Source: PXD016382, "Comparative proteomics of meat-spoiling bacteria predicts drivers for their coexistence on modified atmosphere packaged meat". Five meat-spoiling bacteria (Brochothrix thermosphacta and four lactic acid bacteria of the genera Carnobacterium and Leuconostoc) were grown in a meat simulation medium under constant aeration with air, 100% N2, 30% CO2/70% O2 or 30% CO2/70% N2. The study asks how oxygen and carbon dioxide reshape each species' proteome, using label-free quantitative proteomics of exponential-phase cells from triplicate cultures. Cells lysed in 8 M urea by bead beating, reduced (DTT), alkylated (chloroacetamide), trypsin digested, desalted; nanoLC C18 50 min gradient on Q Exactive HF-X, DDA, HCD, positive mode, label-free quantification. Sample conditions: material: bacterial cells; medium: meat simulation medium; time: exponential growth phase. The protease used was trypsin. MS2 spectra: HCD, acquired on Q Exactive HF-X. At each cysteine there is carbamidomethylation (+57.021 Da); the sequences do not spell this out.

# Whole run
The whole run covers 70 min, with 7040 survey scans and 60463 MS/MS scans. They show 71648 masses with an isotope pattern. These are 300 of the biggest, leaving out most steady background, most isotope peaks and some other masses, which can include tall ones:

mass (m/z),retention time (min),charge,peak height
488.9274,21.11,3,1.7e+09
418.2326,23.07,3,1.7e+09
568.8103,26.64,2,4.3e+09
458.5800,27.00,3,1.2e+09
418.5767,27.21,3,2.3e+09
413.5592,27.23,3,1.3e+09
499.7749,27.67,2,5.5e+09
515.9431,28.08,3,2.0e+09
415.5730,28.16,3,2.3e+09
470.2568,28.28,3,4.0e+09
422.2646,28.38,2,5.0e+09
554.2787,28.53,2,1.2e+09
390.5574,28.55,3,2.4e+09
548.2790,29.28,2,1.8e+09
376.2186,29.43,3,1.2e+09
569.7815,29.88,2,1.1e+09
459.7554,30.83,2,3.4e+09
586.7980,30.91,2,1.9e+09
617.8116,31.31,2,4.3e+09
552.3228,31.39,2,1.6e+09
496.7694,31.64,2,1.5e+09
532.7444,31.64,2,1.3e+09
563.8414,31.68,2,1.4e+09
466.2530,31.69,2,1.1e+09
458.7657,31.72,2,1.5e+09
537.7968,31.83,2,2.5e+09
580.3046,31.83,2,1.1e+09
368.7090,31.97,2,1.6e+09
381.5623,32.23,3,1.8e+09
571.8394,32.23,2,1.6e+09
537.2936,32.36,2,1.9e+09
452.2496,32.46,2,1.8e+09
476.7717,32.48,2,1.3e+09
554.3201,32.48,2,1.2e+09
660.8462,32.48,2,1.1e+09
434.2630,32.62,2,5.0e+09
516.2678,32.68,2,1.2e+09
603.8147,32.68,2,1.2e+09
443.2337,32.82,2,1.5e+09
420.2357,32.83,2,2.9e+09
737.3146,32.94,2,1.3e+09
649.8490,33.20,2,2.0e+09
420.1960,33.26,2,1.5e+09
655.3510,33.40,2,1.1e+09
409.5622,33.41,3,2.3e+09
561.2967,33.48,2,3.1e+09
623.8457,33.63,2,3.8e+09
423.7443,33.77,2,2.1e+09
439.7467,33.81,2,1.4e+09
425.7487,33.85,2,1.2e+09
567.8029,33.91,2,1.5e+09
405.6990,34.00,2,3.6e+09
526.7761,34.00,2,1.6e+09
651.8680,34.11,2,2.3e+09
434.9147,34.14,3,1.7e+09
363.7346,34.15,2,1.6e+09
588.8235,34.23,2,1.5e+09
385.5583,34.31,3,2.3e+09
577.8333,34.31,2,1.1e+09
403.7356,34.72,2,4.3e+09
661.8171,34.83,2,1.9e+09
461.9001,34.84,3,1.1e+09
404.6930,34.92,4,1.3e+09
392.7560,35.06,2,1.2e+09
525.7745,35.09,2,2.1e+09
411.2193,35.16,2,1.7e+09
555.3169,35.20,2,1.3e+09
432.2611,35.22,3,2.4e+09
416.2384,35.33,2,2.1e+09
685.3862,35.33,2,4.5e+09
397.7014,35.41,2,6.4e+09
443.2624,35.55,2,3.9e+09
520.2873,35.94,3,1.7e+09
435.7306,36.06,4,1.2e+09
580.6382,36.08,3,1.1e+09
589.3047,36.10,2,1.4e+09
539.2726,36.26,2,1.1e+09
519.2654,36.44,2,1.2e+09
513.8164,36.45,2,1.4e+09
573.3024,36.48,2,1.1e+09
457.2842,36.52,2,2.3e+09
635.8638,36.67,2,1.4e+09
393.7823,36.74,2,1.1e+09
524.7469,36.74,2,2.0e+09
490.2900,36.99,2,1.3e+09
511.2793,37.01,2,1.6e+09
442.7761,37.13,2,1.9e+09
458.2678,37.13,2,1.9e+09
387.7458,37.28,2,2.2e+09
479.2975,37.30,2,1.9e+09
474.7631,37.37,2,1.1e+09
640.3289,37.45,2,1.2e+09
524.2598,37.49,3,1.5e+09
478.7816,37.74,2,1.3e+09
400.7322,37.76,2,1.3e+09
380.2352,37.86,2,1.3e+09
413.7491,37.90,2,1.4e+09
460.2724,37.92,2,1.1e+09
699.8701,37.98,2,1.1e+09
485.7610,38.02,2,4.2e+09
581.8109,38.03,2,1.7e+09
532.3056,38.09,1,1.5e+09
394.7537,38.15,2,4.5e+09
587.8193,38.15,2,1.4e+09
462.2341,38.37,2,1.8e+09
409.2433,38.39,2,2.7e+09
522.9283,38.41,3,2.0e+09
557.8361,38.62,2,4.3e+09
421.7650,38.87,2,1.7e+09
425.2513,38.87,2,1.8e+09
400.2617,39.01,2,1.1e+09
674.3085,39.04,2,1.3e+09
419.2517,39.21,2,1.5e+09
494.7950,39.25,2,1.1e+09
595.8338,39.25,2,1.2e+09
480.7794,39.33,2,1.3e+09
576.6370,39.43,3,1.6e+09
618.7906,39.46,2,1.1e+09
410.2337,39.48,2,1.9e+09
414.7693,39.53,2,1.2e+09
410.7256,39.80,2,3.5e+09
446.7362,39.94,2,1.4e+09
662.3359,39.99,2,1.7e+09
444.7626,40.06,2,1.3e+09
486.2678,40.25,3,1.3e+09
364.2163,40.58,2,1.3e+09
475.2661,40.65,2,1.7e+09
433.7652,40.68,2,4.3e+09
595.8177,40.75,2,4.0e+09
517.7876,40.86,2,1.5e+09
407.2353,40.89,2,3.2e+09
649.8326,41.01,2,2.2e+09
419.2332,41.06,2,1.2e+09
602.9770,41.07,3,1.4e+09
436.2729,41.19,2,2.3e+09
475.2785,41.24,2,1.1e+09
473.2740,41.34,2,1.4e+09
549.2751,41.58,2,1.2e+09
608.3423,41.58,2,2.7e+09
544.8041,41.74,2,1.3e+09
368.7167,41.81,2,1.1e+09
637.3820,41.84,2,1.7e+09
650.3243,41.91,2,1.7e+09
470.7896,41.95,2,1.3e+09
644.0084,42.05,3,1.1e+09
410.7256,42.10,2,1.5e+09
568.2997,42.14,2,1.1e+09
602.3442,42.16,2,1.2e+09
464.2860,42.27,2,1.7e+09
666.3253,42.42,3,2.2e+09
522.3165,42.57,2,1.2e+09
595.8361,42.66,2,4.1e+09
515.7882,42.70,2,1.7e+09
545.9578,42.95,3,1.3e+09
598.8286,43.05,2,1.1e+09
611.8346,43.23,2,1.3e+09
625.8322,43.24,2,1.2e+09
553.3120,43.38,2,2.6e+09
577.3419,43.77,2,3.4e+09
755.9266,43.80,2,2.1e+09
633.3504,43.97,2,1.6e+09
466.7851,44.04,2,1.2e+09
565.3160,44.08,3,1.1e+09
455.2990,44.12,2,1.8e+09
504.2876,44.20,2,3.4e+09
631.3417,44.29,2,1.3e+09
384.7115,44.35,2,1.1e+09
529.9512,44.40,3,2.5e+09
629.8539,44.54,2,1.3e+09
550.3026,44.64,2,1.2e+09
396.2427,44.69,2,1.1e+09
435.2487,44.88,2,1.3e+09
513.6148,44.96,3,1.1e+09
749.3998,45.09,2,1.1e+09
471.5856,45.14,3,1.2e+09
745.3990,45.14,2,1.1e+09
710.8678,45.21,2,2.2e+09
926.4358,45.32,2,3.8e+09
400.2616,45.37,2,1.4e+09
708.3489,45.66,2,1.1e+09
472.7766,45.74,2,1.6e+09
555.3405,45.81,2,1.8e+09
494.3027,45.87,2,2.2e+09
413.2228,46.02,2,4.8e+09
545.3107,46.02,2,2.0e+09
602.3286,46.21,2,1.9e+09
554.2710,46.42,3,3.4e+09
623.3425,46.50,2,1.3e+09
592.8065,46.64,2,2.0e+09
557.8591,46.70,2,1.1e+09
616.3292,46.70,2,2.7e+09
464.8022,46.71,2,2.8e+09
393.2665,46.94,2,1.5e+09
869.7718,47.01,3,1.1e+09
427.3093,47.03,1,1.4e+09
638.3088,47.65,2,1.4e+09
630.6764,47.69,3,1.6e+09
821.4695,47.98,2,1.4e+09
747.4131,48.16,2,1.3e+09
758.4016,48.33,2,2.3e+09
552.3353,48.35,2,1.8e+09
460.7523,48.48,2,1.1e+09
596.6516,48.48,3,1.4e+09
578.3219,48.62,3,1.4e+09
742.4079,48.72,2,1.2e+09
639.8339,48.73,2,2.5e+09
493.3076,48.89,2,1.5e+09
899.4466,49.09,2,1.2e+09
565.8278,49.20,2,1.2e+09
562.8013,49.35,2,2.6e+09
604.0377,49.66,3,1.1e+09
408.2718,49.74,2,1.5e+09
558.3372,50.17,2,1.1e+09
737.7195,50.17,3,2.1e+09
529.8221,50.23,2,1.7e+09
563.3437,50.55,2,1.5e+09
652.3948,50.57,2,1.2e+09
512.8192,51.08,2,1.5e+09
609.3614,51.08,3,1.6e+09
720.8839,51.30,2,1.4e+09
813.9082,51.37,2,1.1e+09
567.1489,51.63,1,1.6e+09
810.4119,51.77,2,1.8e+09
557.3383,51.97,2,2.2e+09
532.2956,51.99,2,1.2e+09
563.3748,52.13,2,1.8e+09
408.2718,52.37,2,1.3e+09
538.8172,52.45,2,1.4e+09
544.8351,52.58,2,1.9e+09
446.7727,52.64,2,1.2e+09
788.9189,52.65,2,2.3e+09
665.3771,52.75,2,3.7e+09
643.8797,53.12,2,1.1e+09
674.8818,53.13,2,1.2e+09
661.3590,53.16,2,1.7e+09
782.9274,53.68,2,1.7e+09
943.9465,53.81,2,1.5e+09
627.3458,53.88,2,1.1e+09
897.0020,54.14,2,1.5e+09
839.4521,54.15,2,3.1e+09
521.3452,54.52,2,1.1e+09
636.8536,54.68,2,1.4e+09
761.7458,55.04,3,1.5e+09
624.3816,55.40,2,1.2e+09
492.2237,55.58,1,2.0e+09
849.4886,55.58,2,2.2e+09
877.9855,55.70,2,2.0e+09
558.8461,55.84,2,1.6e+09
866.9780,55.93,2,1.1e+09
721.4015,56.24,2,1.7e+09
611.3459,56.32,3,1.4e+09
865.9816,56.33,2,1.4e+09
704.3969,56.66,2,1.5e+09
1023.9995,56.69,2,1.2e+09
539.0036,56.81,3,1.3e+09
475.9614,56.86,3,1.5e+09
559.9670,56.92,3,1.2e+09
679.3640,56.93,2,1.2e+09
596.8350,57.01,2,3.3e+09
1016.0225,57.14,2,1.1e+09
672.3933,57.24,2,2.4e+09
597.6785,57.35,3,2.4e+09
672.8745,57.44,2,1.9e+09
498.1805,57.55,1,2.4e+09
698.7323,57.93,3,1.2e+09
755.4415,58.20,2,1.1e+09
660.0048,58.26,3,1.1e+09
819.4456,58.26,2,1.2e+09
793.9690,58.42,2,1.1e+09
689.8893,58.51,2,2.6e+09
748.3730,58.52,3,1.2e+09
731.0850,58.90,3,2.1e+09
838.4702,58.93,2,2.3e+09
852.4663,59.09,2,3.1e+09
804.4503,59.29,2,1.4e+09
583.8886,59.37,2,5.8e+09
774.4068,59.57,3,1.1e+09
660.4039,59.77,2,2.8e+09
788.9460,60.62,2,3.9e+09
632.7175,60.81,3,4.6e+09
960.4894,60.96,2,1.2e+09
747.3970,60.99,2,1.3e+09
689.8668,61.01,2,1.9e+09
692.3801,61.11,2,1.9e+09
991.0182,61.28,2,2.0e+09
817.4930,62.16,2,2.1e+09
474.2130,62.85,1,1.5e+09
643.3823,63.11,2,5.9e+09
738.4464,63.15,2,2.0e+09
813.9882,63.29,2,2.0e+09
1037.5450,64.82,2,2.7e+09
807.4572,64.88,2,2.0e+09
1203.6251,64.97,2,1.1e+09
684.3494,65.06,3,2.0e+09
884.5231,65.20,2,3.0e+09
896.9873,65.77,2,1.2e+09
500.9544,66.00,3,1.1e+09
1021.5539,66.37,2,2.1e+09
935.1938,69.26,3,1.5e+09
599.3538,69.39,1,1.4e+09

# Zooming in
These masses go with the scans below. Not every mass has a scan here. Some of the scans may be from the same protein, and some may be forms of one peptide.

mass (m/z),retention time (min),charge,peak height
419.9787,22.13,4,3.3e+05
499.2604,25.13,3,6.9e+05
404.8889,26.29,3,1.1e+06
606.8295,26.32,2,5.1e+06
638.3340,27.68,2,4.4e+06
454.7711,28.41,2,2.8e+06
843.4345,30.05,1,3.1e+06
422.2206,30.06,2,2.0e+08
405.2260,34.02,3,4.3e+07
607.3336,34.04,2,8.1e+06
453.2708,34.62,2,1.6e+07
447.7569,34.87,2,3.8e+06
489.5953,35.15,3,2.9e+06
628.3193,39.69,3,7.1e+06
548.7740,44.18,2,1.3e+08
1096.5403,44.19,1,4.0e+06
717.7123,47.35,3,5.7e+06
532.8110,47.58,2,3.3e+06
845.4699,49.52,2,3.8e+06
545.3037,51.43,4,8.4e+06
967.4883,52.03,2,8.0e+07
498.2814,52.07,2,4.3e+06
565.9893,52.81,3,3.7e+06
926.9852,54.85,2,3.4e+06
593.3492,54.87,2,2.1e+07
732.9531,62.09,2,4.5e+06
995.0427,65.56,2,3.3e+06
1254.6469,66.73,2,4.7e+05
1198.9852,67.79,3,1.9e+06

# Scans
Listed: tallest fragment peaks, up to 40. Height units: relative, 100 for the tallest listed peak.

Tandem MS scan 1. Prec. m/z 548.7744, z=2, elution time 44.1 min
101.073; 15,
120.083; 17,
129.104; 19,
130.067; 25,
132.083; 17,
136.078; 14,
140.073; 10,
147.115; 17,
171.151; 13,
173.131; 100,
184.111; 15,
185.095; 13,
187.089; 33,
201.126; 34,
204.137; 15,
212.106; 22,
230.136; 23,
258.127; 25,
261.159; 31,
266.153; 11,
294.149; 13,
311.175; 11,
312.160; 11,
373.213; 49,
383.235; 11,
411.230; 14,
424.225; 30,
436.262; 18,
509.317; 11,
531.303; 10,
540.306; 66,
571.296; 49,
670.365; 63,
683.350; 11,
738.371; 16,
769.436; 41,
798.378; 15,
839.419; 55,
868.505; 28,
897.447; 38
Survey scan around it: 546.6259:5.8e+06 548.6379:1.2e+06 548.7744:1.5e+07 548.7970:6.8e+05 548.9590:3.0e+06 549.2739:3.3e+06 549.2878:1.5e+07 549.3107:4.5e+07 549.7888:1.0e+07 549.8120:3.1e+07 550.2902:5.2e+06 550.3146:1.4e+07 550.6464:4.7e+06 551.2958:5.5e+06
Peak annotations: 147.115 [y1+ +K], 738.371 [y6+], 839.419 [y7+ +T], 258.127 [b2+ +AW], 120.083 [imm(F)]
Rank 1: AWTFQQGMK, strong

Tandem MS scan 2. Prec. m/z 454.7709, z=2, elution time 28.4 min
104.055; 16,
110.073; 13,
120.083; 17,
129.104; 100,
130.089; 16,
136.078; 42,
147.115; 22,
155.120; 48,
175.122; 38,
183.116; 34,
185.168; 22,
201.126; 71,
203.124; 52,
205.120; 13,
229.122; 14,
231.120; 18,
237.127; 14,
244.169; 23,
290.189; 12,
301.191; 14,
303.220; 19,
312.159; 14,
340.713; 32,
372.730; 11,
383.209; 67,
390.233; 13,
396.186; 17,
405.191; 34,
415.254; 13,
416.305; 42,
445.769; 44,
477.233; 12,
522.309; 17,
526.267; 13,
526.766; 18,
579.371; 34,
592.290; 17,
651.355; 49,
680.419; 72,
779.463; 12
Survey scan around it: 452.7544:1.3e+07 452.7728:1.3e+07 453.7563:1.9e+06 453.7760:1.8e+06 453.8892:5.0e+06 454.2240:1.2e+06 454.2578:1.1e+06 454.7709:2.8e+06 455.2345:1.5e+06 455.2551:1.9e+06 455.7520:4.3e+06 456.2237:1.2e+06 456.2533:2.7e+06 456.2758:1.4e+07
Peak annotations: 175.122 [y1+ +R], 303.220 [y2+ +K], 416.305 [y3+ +L], 579.371 [y4+ +Y], 290.189 [y4++], 680.419 [y5+ +T], 340.713 [y5++], 229.122 [b2+ +EV], 312.159 [b3-H2O+], 201.126 [a2+], 445.769 [parent-H2O++], 136.078 [imm(Y)]
Rank 1: EVTYLKR, very strong

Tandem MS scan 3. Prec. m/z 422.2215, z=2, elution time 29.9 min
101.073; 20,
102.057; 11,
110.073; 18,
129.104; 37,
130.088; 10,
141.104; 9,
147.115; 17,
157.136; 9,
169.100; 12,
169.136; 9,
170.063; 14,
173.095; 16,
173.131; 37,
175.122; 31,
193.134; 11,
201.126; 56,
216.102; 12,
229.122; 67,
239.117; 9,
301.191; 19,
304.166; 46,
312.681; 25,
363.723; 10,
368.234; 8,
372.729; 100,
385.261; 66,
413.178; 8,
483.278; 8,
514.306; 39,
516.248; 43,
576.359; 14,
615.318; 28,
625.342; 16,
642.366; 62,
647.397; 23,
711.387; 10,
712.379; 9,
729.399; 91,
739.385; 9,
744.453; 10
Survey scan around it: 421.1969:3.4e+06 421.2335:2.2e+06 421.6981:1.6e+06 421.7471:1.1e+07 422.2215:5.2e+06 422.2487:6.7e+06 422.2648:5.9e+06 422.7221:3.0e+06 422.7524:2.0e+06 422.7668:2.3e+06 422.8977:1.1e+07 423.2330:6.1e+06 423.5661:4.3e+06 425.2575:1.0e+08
Peak annotations: 175.122 [y1+ +R], 304.166 [y2+ +E], 516.248 [y4+ +PD], 615.318 [y5+ +V], 229.122 [b2+ +VE], 201.126 [a2+], 102.057 [imm(E)]
Rank 1: VEVPDER, strong
Likely also present: VPAFKPGK [z=2] - 147.115 [y1+], 301.191 [y3+], 576.359 [y5+], 647.397 [y6+], 744.453 [y7+]

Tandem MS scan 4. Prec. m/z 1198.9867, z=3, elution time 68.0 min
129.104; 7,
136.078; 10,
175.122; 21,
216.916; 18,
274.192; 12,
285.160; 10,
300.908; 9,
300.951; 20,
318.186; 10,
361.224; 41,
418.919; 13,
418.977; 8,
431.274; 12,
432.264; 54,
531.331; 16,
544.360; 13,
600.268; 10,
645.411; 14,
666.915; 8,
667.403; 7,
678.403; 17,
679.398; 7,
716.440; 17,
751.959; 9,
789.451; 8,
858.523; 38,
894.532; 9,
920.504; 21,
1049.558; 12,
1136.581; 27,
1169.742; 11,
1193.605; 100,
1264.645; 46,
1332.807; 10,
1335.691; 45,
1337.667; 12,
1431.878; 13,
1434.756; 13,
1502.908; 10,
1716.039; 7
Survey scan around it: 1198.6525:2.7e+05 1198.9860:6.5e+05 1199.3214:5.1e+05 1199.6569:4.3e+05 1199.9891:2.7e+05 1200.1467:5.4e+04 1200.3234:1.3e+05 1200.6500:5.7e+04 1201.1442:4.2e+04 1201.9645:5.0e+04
Peak annotations: 175.122 [y1+ +R], 274.192 [y2+ +V], 361.224 [y3+ +S], 432.264 [y4+ +A], 531.331 [y5+ +V], 678.403 [y6+ +F], 920.504 [y8+ +NQ], 1049.558 [y9+ +E], 1136.581 [y10+ +S], 1193.605 [y11+ +G], 1264.645 [y12+ +A], 1335.691 [y13+ +A], 1434.756 [y14+ +V], 318.186 [b3+ +GLF], 431.274 [b4+ +L], 544.360 [b5+ +L], 645.411 [b6+ +T], 1169.742 [b11+], 1332.807 [b12+ +Y], 666.915 [b12++], 1431.878 [b13+ +V], 716.440 [b13++], 1502.908 [b14+ +A], 751.959 [b14++], 1716.039 [b16+ +NV], 858.523 [b16++], 789.451 [y7-NH3+], 285.160 [internal VAN], 136.078 [imm(Y)]
Rank 1: GLFLLTSKPVLYVANVAEDEVAAGSENQFVASVR picked at isotope +1, very strong

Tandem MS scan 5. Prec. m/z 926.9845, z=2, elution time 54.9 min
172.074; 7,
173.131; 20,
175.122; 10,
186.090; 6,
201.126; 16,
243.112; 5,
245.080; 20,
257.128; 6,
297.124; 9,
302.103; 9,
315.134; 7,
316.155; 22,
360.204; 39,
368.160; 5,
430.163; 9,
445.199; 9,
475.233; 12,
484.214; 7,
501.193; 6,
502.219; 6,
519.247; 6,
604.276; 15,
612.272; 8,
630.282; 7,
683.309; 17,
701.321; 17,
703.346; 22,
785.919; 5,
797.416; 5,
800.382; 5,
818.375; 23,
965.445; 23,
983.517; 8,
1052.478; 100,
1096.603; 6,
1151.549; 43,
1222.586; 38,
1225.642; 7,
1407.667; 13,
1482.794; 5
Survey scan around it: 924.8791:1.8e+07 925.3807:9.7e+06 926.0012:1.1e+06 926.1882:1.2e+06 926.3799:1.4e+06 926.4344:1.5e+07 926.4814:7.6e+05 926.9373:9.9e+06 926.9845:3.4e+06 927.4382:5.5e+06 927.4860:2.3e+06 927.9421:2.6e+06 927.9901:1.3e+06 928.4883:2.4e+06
Peak annotations: 797.416 [y7+], 983.517 [y9+ +SV], 1096.603 [y10+ +L], 1225.642 [y11+ +E], 1482.794 [y14+ +SGL], 172.074 [b2+ +GN], 243.112 [b3+ +A]
Rank 1: GNAQSGLELSVIDAYTSK, strong
Likely also present: SLDEGQAVSFDVEDGQR [z=2] - 175.122 [y1+], 201.126 [b2+], 316.155 [b3+], 360.204 [y3+], 445.199 [b4+], 475.233 [y4+], 502.219 [b5+], 604.276 [y5+], 630.282 [b6+], 701.321 [b7+], 703.346 [y6+], 818.375 [y7+], 965.445 [y8+], 1052.478 [y9+], 1151.549 [y10+], 1222.586 [y11+], 1407.667 [y13+]

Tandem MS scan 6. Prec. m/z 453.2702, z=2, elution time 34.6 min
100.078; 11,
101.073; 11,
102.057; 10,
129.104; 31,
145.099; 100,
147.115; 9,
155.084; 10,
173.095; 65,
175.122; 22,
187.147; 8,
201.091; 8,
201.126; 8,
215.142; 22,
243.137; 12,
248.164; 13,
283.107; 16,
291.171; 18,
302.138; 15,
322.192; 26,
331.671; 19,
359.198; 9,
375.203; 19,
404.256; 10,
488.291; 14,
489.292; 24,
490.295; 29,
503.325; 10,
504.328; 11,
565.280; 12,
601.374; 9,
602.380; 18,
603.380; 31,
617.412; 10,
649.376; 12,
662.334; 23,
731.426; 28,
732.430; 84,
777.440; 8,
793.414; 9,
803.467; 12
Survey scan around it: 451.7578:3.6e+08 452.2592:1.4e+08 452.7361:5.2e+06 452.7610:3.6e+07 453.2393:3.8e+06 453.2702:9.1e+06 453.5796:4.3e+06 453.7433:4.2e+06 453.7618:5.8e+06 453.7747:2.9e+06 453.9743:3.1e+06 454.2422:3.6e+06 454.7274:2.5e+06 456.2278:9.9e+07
Peak annotations: 175.122 [y1+ +R], 322.192 [y2+ +F], 649.376 [y5+ +VID], 777.440 [y6+ +Q]
Rank 1: KQVIDFR, strong

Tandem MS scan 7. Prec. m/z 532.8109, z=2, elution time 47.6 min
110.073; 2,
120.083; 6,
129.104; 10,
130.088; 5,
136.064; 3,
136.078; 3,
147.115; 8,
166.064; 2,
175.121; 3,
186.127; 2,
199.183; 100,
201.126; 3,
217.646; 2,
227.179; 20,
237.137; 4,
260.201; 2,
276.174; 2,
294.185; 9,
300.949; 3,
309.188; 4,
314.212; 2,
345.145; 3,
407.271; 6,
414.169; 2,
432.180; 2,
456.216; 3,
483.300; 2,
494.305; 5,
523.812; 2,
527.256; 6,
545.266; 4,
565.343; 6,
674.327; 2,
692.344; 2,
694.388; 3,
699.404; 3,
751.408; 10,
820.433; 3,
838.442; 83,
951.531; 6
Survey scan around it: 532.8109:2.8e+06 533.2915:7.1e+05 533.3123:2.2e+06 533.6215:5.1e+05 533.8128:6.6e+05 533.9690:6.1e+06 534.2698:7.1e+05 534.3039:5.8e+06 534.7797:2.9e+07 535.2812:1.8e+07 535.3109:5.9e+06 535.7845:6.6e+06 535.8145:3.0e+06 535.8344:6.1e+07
Peak annotations: 147.115 [y1+ +K], 294.185 [y2+ +F], 407.271 [y3+ +L], 494.305 [y4+ +S], 565.343 [y5+ +A], 694.388 [y6+ +E], 751.408 [y7+ +G], 838.442 [y8+ +S], 951.531 [y9+ +I], 227.179 [b2+ +LI], 314.212 [b3+ +S], 129.104 [y1-H2O+], 130.088 [y1-NH3+], 276.174 [y2-H2O+], 820.433 [y8-H2O+], 199.183 [a2+], 201.126 [internal IS], 345.145 [internal SGEA], 120.083 [imm(F)]
Rank 1: LISGEASLFK, very strong

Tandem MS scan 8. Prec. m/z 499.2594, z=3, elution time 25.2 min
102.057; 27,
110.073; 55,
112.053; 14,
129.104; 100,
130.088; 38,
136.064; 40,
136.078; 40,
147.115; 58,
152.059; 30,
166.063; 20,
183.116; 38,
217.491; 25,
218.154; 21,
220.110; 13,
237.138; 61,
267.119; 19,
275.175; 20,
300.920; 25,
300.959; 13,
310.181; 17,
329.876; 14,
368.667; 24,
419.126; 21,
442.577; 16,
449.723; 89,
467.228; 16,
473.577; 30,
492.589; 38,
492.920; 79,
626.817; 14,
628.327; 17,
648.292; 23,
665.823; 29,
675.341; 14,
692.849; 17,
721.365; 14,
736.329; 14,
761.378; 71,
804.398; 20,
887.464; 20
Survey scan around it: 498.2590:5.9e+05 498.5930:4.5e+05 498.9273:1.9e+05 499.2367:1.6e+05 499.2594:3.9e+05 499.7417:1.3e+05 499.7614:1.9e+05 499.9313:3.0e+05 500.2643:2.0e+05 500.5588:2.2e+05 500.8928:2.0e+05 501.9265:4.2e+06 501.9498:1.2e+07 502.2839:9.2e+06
Peak annotations: no ion series assigned
Rank 1: unidentified

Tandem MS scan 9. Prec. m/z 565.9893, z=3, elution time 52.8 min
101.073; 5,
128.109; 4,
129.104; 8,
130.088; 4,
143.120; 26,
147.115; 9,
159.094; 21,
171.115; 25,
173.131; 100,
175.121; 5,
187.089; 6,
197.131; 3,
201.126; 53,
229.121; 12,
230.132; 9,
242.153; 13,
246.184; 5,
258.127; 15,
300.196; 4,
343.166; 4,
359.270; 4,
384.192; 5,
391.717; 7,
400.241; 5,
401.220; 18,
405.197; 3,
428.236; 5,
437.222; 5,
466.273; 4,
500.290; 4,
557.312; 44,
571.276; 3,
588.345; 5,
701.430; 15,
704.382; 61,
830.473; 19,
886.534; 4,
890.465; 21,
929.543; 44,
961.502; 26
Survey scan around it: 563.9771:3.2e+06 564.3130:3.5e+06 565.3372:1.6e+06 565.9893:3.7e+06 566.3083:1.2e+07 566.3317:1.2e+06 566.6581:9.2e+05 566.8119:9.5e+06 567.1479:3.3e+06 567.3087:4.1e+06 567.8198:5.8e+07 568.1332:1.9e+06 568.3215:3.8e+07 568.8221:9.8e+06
Peak annotations: 147.115 [y1+ +K], 246.184 [y2+ +V], 359.270 [y3+ +L], 886.534 [y8+], 130.088 [y1-NH3+]
Rank 1: (pyro)-QRDKEAVDELAVLVK, strong

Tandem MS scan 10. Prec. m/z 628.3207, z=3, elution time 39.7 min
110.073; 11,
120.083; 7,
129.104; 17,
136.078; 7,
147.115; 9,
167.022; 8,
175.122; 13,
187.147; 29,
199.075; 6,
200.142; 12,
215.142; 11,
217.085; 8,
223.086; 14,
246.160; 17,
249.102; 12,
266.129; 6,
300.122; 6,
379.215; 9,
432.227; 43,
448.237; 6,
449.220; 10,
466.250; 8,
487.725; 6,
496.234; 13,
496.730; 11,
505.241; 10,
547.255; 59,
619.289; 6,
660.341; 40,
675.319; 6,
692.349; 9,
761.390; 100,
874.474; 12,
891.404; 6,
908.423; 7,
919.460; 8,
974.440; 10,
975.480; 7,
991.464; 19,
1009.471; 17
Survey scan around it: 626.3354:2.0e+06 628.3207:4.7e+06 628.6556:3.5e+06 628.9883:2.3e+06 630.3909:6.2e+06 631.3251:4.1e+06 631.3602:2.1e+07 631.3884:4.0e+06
Peak annotations: 175.122 [y1+ +R], 246.160 [y2+ +A], 432.227 [y4+ +GE], 547.255 [y5+ +D], 660.341 [y6+ +I], 761.390 [y7+ +T], 874.474 [y8+ +I], 266.129 [b2+ +QH], 379.215 [b3+ +I], 466.250 [b4+ +S], 692.349 [b6+ +PE], 908.423 [b8+ +TD], 1009.471 [b9+ +T], 505.241 [b9++], 249.102 [b2-NH3+], 448.237 [b4-H2O+], 449.220 [b4-NH3+], 675.319 [b6-NH3+], 891.404 [b8-NH3+], 991.464 [b9-H2O+], 496.234 [b9-H2O++], 496.730 [b9-NH3++], 187.147 [internal TI-CO], 199.075 [internal TD-H2O], 215.142 [internal TI], 217.085 [internal TD], 110.073 [imm(H)]
Rank 1: QHISPETDTITIDGEAR, very strong

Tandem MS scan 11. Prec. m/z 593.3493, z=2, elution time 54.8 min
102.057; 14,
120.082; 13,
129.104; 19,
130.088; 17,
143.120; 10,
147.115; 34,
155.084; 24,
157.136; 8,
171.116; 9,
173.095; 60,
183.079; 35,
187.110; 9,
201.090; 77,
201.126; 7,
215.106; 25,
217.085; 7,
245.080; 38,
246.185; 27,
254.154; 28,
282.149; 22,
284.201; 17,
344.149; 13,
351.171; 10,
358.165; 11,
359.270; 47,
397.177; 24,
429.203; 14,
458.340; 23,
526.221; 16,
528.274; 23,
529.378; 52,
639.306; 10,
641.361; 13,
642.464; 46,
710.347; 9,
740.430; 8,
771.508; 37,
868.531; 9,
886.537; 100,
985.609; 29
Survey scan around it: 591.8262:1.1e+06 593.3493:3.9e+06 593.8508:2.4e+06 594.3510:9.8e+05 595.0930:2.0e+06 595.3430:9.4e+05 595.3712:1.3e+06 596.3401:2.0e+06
Against scan 9, the neutral mass is about 510.26 Da lighter. Shared peaks include scan 9's y1+, y2+, y3+ and y8+.
Peak annotations: 147.115 [y1+ +K], 246.185 [y2+ +V], 359.270 [y3+ +L], 458.340 [y4+ +V], 529.378 [y5+ +A], 642.464 [y6+ +L], 771.508 [y7+ +E], 886.537 [y8+ +D], 985.609 [y9+ +V], 201.090 [b2+ +EA], 129.104 [y1-H2O+], 130.088 [y1-NH3+], 868.531 [y8-H2O+], 183.079 [b2-H2O+], 282.149 [b3-H2O+], 397.177 [b4-H2O+], 526.221 [b5-H2O+], 639.306 [b6-H2O+], 710.347 [b7-H2O+], 102.057 [a1+], 173.095 [a2+], 143.120 [internal AV-CO], 171.116 [internal AV], 187.110 [internal VD-CO], 215.106 [internal VD], 217.085 [internal DE-CO], 245.080 [internal DE], 284.201 [internal LAV], 344.149 [internal VDE], 358.165 [internal DEL], 429.203 [internal DELA]
Rank 1: EAVDELAVLVK, very strong

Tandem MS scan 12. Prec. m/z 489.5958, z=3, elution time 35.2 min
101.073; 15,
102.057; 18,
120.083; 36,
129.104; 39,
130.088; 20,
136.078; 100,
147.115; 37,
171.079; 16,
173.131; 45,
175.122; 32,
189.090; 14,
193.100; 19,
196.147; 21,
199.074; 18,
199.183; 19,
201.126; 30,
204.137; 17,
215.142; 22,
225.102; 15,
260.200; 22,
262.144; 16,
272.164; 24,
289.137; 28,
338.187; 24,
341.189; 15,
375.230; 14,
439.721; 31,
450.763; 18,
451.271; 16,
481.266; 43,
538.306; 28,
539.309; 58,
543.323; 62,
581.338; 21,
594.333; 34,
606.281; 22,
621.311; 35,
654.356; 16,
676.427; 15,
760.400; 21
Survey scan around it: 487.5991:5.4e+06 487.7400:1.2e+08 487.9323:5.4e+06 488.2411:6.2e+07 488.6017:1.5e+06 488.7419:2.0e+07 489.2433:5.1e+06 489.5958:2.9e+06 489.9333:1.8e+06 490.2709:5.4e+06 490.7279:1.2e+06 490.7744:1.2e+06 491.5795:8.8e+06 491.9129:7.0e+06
Peak annotations: 147.115 [y1+ +K], 260.200 [y2+ +L], 375.230 [y3+ +D], 130.088 [y1-NH3+], 215.142 [a2+]
Rank 1: LEADTPPRPDDLK, weak

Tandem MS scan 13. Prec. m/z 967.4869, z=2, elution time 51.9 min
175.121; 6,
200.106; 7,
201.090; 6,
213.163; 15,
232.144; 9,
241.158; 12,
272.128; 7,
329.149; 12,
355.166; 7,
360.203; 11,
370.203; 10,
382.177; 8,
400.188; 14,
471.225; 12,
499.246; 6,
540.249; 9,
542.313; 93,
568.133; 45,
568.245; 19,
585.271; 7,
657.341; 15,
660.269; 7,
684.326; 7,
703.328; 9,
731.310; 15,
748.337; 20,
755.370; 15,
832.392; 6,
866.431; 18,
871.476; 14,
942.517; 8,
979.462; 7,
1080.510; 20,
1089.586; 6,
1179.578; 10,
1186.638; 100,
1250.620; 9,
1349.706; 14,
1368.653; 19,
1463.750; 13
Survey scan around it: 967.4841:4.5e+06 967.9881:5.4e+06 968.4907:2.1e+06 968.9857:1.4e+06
Peak annotations: 175.121 [y1+ +R], 232.144 [y2+ +G], 542.313 [y5+ +PNV], 657.341 [y6+ +D], 871.476 [y8+ +TI], 942.517 [y9+ +A], 1089.586 [y10+ +F], 1186.638 [y11+ +P], 1349.706 [y12+ +Y], 1463.750 [y13+ +N], 200.106 [b3+ +AGA], 329.149 [b4+ +E], 400.188 [b5+ +A], 471.225 [b6+ +A], 585.271 [b7+ +N], 748.337 [b8+ +Y], 382.177 [b5-H2O+], 568.245 [b7-NH3+], 731.310 [b8-NH3+], 201.090 [internal AE], 272.128 [internal AEA]
Rank 1: AGAEAANYPFATIDPNVGR, very strong

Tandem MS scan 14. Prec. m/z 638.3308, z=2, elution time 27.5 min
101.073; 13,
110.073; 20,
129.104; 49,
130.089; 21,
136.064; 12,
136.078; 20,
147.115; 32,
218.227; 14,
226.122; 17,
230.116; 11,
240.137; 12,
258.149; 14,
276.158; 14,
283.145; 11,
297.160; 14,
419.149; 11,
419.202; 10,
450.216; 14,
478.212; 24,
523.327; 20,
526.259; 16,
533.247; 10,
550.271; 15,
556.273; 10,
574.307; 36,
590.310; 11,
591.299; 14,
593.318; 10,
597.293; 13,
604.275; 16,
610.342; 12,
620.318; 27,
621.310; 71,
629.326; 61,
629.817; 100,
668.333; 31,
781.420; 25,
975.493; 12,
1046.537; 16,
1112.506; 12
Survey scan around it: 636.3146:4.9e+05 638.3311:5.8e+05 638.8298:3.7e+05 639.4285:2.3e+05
Peak annotations: 147.115 [y1+ +K], 276.158 [y2+ +E], 526.259 [y4+ +SY], 597.293 [y5+ +A], 668.333 [y6+ +A], 781.420 [y7+ +I], 975.493 [y9+ +GH], 1046.537 [y10+ +A], 230.116 [b2+ +QT], 129.104 [y1-H2O+], 130.089 [y1-NH3+], 258.149 [y2-H2O+], 283.145 [b3-H2O+], 478.212 [b5-NH3+], 590.310 [b6-H2O+], 591.299 [b6-NH3+], 1112.506 [b11-NH3+], 556.273 [b11-H2O++], 101.073 [a1+], 629.326 [parent-H2O++], 629.817 [parent-NH3++], 110.073 [imm(H)], 136.078 [imm(Y)]
Rank 1: QTAGHIAASYEK, very strong

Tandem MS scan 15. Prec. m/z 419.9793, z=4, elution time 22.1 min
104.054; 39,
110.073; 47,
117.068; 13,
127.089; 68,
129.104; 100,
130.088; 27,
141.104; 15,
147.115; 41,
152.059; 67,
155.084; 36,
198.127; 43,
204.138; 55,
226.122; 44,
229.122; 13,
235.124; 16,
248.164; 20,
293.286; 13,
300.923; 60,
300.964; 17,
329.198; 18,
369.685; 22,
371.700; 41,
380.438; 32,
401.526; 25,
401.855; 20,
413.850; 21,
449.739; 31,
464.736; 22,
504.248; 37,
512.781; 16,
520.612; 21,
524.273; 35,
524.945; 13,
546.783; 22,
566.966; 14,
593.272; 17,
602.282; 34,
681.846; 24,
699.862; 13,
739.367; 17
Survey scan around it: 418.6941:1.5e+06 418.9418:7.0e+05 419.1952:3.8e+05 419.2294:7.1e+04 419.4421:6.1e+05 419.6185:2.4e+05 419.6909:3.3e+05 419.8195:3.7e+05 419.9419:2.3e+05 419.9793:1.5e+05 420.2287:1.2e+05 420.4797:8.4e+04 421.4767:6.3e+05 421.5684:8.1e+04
Peak annotations: no ion series assigned
Rank 1: no reliable match

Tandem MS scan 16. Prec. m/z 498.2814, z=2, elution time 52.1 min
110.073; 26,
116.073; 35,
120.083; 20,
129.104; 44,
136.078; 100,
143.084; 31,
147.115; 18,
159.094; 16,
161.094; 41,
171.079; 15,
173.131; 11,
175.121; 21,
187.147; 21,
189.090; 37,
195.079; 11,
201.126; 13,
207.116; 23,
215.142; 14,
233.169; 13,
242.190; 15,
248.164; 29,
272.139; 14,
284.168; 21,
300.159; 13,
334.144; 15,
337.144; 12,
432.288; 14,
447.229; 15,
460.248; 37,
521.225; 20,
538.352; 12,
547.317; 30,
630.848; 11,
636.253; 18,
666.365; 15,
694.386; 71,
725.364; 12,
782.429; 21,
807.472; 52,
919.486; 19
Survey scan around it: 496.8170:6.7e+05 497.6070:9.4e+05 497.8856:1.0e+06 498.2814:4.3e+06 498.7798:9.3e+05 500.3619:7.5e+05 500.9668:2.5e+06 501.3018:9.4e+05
Peak annotations: 147.115 [y1+ +K], 248.164 [y2+ +T], 432.288 [y4+ +AI], 547.317 [y5+ +N(deam)], 694.386 [y6+ +F], 807.472 [y7+ +L], 189.090 [b2+ +ST], 129.104 [y1-H2O+], 171.079 [b2-H2O+], 284.168 [b3-H2O+], 161.094 [a2+], 300.159 [internal N(deam)AI], 334.144 [internal FN(deam)A], 447.229 [internal LFN(deam)A], 120.083 [imm(F)]
Rank 1: STLFN(deam)AITK, very strong

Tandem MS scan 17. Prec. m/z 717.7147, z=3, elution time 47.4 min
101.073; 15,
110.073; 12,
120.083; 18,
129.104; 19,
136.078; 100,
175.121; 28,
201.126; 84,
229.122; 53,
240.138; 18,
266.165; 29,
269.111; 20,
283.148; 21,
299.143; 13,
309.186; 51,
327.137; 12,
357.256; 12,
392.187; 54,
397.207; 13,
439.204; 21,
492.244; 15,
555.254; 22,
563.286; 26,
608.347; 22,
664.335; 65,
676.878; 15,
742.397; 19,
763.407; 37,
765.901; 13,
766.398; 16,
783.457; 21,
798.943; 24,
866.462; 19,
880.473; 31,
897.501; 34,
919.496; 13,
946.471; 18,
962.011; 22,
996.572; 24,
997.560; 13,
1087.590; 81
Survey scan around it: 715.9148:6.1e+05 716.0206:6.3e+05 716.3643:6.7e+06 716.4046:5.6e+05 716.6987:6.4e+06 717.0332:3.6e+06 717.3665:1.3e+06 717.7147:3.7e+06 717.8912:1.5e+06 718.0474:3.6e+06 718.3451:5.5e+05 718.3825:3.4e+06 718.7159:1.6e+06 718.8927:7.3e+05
Peak annotations: 175.121 [y1+ +R], 492.244 [y4+ +TTD], 563.286 [y5+ +A], 664.335 [y6+ +T], 763.407 [y7+ +V], 919.496 [y9+ +GV], 1087.590 [y11+ +PA], 608.347 [y12++ +K], 676.878 [y13++ +H], 742.397 [y14++ +M], 798.943 [y15++ +I], 880.473 [y16++ +Y], 962.011 [y17++ +Y], 229.122 [b2+ +DL], 392.187 [b3+ +Y], 555.254 [b4+ +Y], 201.126 [a2+], 266.165 [internal HK], 269.111 [internal MH], 299.143 [internal YY-CO], 327.137 [internal YY], 397.207 [internal MHK], 110.073 [imm(H)], 136.078 [imm(Y)]
Rank 1: DLYYIMHKPAGVVTATTDR, very strong

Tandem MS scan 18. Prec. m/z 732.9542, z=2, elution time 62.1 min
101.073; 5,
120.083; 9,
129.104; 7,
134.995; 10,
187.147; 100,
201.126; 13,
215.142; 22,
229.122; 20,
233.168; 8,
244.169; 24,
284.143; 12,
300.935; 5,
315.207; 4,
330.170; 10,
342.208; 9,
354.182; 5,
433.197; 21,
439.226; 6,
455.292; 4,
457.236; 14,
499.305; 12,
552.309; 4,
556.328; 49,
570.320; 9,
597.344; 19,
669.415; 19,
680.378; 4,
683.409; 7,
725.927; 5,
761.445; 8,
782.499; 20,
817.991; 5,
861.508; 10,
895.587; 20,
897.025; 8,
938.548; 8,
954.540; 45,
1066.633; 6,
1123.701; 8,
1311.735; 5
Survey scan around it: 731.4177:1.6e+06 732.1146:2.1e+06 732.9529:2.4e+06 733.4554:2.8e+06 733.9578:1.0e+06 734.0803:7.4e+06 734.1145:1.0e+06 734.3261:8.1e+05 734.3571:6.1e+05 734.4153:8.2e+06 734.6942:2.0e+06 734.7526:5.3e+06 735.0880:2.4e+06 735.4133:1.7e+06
Peak annotations: 499.305 [y4+], 556.328 [y5+ +G], 669.415 [y6+ +L], 782.499 [y7+ +L], 895.587 [y8+ +I], 1123.701 [y10+ +DI], 229.122 [b2+ +EV], 342.208 [b3+ +I], 457.236 [b4+ +D], 570.320 [b5+ +I], 683.409 [b6+ +I], 439.226 [b4-H2O+], 552.309 [b5-H2O+], 201.126 [a2+], 455.292 [internal IDII], 101.073 [imm(Q)]
Rank 1: EVIDIILLGPQVR, very strong

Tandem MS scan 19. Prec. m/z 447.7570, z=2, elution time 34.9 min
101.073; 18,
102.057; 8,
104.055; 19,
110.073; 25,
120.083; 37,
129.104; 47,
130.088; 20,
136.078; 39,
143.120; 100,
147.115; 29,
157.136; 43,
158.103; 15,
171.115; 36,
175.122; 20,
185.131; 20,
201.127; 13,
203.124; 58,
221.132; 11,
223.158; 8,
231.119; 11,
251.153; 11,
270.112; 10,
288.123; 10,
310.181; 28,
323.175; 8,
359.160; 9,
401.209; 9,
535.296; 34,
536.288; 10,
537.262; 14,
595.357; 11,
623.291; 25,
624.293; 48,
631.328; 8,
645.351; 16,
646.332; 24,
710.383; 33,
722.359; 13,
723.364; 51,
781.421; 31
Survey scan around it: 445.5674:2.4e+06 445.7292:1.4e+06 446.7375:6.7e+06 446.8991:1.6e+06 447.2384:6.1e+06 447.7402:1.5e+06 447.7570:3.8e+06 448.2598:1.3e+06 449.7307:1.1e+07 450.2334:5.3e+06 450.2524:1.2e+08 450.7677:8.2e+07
Peak annotations: 147.115 [y1+ +K], 310.181 [y2+ +Y], 595.357 [y5+ +TAI], 710.383 [y6+ +D], 781.421 [y7+ +A], 185.131 [b2+ +LA], 401.209 [b4+ +DT], 129.104 [y1-H2O+], 130.088 [y1-NH3+], 157.136 [a2+], 270.112 [internal ADT-H2O], 288.123 [internal ADT], 359.160 [internal ADTA], 136.078 [imm(Y)]
Rank 1: LADTAIYK, very strong

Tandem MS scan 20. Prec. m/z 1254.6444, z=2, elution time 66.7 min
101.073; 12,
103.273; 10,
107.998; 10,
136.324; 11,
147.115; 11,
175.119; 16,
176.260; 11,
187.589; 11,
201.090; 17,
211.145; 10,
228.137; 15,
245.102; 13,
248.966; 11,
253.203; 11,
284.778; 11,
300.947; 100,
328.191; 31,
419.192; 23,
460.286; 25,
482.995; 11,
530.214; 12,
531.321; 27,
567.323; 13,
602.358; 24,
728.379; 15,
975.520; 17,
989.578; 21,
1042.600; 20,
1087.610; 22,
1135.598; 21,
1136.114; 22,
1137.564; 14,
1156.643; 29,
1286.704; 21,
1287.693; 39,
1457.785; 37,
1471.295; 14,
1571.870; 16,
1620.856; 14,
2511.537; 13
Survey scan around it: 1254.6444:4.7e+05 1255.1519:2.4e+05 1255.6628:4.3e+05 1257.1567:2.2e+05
Peak annotations: 147.115 [y1+ +K], 460.286 [y4+ +ALE], 531.321 [y5+ +A], 602.358 [y6+ +A], 1042.600 [y11+], 1156.643 [y12+ +N], 1287.693 [y13+ +M], 1457.785 [y15+ +GL], 1620.856 [y16+ +Y], 328.191 [b3+ +LDV]
Rank 1: LDVINMSDYGLMNGGNVLAAALEK, strong

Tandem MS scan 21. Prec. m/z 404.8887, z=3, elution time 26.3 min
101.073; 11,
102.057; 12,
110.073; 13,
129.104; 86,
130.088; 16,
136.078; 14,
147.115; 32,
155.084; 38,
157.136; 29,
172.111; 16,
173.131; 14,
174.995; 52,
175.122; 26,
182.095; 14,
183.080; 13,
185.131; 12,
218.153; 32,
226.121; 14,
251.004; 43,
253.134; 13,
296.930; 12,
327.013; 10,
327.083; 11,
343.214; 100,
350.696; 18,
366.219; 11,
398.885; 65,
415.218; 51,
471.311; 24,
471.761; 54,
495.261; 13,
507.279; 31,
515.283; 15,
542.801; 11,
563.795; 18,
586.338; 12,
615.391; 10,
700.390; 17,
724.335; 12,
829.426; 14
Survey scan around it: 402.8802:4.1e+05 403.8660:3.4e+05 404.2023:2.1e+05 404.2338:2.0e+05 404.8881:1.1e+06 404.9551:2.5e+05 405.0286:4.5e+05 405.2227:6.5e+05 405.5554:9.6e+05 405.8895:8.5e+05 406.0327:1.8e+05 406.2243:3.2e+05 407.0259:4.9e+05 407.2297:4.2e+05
Peak annotations: 175.122 [y1+ +R], 343.214 [y3+ +PA], 172.111 [y3++], 471.311 [y4+ +K], 586.338 [y5+ +D], 700.390 [y6+ +N], 350.696 [y6++], 829.426 [y7+ +E], 415.218 [y7++], 471.761 [y8++ +L], 507.279 [y9++ +A], 542.801 [y10++ +A], 182.095 [b2-H2O+], 183.080 [b2-NH3+], 253.134 [b3-H2O+], 366.219 [b4-H2O+], 495.261 [b5-H2O+], 724.335 [b7-H2O+], 101.073 [a1+], 398.885 [parent-H2O+++], 157.136 [internal AL-CO], 185.131 [internal AL], 102.057 [imm(E)]
Rank 1: QAALENDKPAR, very strong

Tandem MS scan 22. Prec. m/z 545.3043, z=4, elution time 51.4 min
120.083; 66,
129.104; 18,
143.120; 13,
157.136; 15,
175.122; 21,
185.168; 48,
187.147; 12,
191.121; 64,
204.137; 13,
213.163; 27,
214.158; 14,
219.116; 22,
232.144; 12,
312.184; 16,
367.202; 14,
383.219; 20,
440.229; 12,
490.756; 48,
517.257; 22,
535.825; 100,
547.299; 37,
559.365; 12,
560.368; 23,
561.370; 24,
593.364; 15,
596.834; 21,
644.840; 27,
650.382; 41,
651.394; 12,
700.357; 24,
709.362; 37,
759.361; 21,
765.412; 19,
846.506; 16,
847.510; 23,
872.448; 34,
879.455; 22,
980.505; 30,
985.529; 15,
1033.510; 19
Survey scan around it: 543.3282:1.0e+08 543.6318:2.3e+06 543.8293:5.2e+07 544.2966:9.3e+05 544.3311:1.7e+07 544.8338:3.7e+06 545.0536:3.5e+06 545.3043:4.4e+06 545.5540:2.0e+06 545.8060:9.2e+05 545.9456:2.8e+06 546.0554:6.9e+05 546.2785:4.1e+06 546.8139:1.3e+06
Peak annotations: 175.122 [y1+ +R], 312.184 [y2+ +H], 383.219 [y3+ +A], 593.364 [y5+ +PL], 650.382 [y6+ +G], 765.412 [y7+ +D], 879.455 [y8+ +N], 440.229 [y8++], 980.505 [y9+ +T], 490.756 [y9++], 547.299 [y10++ +I], 596.834 [y11++ +V], 759.361 [b7+], 872.448 [b8+ +L], 985.529 [b9+ +L]
Rank 1: LDKDTEGLLVITNDGPLAHR picked at isotope +1, very strong

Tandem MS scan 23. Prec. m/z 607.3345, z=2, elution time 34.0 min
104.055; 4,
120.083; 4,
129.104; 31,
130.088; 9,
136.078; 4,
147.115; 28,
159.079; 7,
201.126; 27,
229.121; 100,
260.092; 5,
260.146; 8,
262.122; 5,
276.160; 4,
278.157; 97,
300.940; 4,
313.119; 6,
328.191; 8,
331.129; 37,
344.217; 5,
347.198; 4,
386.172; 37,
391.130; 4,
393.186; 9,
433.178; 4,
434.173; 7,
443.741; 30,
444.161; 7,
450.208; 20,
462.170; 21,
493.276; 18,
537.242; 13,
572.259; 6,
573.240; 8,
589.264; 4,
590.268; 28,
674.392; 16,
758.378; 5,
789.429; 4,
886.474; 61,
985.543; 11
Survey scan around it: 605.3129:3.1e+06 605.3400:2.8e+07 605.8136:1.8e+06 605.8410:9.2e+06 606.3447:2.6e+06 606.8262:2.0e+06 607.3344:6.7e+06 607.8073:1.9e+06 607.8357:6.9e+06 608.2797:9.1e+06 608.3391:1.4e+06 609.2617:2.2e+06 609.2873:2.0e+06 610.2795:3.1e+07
Against scan 3, the neutral mass is about 370.23 Da heavier. Recurring here: that scan's b2+. Shifted by that mass: scan 3's y2+ to 674.392 (y5+ here), y4+ to 886.474 (y7+ here), y5+ to 985.543 (y8+ here).
Peak annotations: 147.115 [y1+ +K], 276.160 [y2+ +E], 674.392 [y5+ +ERL], 886.474 [y7+ +PD], 443.741 [y7++], 985.543 [y8+ +V], 493.276 [y8++], 229.121 [b2+ +VE], 328.191 [b3+ +V], 129.104 [y1-H2O+], 130.088 [y1-NH3+], 201.126 [a2+]
Rank 1: VEVPDERLEK, very strong

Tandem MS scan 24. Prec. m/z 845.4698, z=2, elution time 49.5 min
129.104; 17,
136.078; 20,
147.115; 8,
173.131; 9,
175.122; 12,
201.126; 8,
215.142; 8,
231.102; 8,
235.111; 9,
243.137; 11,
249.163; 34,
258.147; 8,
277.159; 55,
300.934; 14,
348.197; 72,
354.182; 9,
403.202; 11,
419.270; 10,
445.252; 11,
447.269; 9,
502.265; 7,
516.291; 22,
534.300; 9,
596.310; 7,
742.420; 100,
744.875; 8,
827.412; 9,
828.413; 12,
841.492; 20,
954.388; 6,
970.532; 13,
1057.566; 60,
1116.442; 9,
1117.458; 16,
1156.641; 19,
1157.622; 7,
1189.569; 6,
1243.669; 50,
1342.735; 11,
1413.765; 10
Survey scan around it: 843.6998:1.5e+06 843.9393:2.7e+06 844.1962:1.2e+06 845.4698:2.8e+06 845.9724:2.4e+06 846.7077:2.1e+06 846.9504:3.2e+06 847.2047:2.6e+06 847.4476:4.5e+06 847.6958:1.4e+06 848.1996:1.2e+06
Peak annotations: 147.115 [y1+ +K], 742.420 [y6+], 841.492 [y7+ +V], 970.532 [y8+ +E], 1057.566 [y9+ +S], 1156.641 [y10+ +V], 1243.669 [y11+ +S], 1342.735 [y12+ +V], 277.159 [b2+ +IY], 348.197 [b3+ +A], 447.269 [b4+ +V], 534.300 [b5+ +S], 129.104 [y1-H2O+], 258.147 [y2-H2O+], 516.291 [b5-H2O+], 249.163 [a2+], 419.270 [a4+], 215.142 [internal LE-CO], 235.111 [internal YA], 243.137 [internal LE], 354.182 [internal PQQ], 596.310 [internal PQQLE], 136.078 [imm(Y)]
Rank 1: IYAVSVSEVPQQLEK, very strong

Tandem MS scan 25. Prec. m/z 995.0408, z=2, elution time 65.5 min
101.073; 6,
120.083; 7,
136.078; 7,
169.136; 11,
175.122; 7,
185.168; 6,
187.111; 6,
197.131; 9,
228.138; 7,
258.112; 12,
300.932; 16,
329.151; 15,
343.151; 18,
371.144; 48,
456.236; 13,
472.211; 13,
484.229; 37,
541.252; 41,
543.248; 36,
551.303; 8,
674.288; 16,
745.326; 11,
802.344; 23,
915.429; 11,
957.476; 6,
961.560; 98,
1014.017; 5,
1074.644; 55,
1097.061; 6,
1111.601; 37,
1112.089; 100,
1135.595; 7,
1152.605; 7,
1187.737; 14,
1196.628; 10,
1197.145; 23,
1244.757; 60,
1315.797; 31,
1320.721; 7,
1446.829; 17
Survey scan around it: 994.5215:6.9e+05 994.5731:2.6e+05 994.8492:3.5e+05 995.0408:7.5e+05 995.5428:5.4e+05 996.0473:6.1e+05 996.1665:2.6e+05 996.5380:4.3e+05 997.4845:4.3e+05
Peak annotations: 175.122 [y1+ +R], 551.303 [y4+ +TQF], 961.560 [y8+], 1074.644 [y9+ +I], 1187.737 [y10+ +I], 1244.757 [y11+ +G], 1315.797 [y12+ +A], 1446.829 [y13+ +M], 472.211 [b4+], 543.248 [b5+ +A], 674.288 [b6+ +M], 745.326 [b7+ +A], 802.344 [b8+ +G], 915.429 [b9+ +I], 187.111 [a2+], 228.138 [internal VQ], 258.112 [internal QE], 329.151 [internal QEA], 101.073 [imm(Q)], 120.083 [imm(F)]
Rank 1: DVQEAMAGIIPLTVTQFR, very strong

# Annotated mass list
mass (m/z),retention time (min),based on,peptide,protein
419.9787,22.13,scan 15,unlabelled,-
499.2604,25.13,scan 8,unlabelled,-
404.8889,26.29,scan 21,QAALENDKPAR,engD
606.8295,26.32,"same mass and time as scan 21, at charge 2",QAALENDKPAR,engD
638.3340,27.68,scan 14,QTAGHIAASYEK,Nuclease SbcCD subunit C (A0A2X0S0K7)
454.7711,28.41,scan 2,EVTYLKR,Pseudouridine synthase (A0A1D2L4C4)
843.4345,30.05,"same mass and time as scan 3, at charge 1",VEVPDER,engD
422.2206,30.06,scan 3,VEVPDER,engD
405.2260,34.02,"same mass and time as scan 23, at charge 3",VEVPDERLEK,engD
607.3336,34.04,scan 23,VEVPDERLEK,engD
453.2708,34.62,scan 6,KQVIDFR,Nuclease SbcCD subunit C (A0A2X0S0K7)
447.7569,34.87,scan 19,LADTAIYK,Nuclease SbcCD subunit C (A0A2X0S0K7)
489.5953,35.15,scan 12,LEADTPPRPDDLK (only a guess),"Nuclease SbcCD subunit C (A0A2X0S0K7), if the peptide is right"
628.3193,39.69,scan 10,QHISPETDTITIDGEAR,Pseudouridine synthase (A0A1D2L4C4)
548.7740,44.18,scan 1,AWTFQQGMK,engD
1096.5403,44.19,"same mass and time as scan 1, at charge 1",AWTFQQGMK,engD
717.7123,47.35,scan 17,DLYYIMHKPAGVVTATTDR,Pseudouridine synthase (A0A1D2L4C4)
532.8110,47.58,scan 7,LISGEASLFK,Nuclease SbcCD subunit C (A0A2X0S0K7)
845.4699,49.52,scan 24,IYAVSVSEVPQQLEK,gmuB
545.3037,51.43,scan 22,LDKDTEGLLVITNDGPLAHR picked at isotope +1,Pseudouridine synthase (A0A1D2L4C4)
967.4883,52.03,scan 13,AGAEAANYPFATIDPNVGR,engD
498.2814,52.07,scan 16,STLFN(deam)AITK,engD
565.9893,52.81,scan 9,(pyro)-QRDKEAVDELAVLVK,engD
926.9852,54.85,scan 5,GNAQSGLELSVIDAYTSK,Nuclease SbcCD subunit C (A0A2X0S0K7)
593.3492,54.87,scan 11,EAVDELAVLVK,engD
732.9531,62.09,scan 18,EVIDIILLGPQVR,gmuB
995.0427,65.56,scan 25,DVQEAMAGIIPLTVTQFR,Nuclease SbcCD subunit C (A0A2X0S0K7)
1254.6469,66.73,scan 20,LDVINMSDYGLMNGGNVLAAALEK,gmuB
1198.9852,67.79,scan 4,GLFLLTSKPVLYVANVAEDEVAAGSENQFVASVR picked at isotope +1,engD

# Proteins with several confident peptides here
- Scans 1, 3, 4, 9, 11, 13, 16, 21 and 23: 9 peptides of Ribosome-binding ATPase YchF (engD, A0A1D2KFK5). These scans cover residues 16-53, 153-167, 169-179, 193-226 and 295-303 of its 366 residues.
- Scans 2, 10, 17 and 22: 4 peptides of Pseudouridine synthase (BTBSAS_80008, A0A1D2L4C4). These scans cover residues 39-55, 61-79, 103-122 and 201-207 of its 238 residues.
- Scans 5, 6, 7, 14, 19 and 25: 6 peptides of Nuclease SbcCD subunit C (BTBSAS_190030, A0A2X0S0K7). These scans cover residues 17-23, 110-119, 134-151, 179-186, 573-584 and 910-927 of its 1030 residues. Scan 12 may belong here too.
- Scans 18, 20 and 24: 3 peptides of Oligo-alpha-mannoside phosphotransferase system enzyme IIB (gmuB, A0A1D2KES4). These scans cover residues 36-63 and 80-103 of its 106 residues.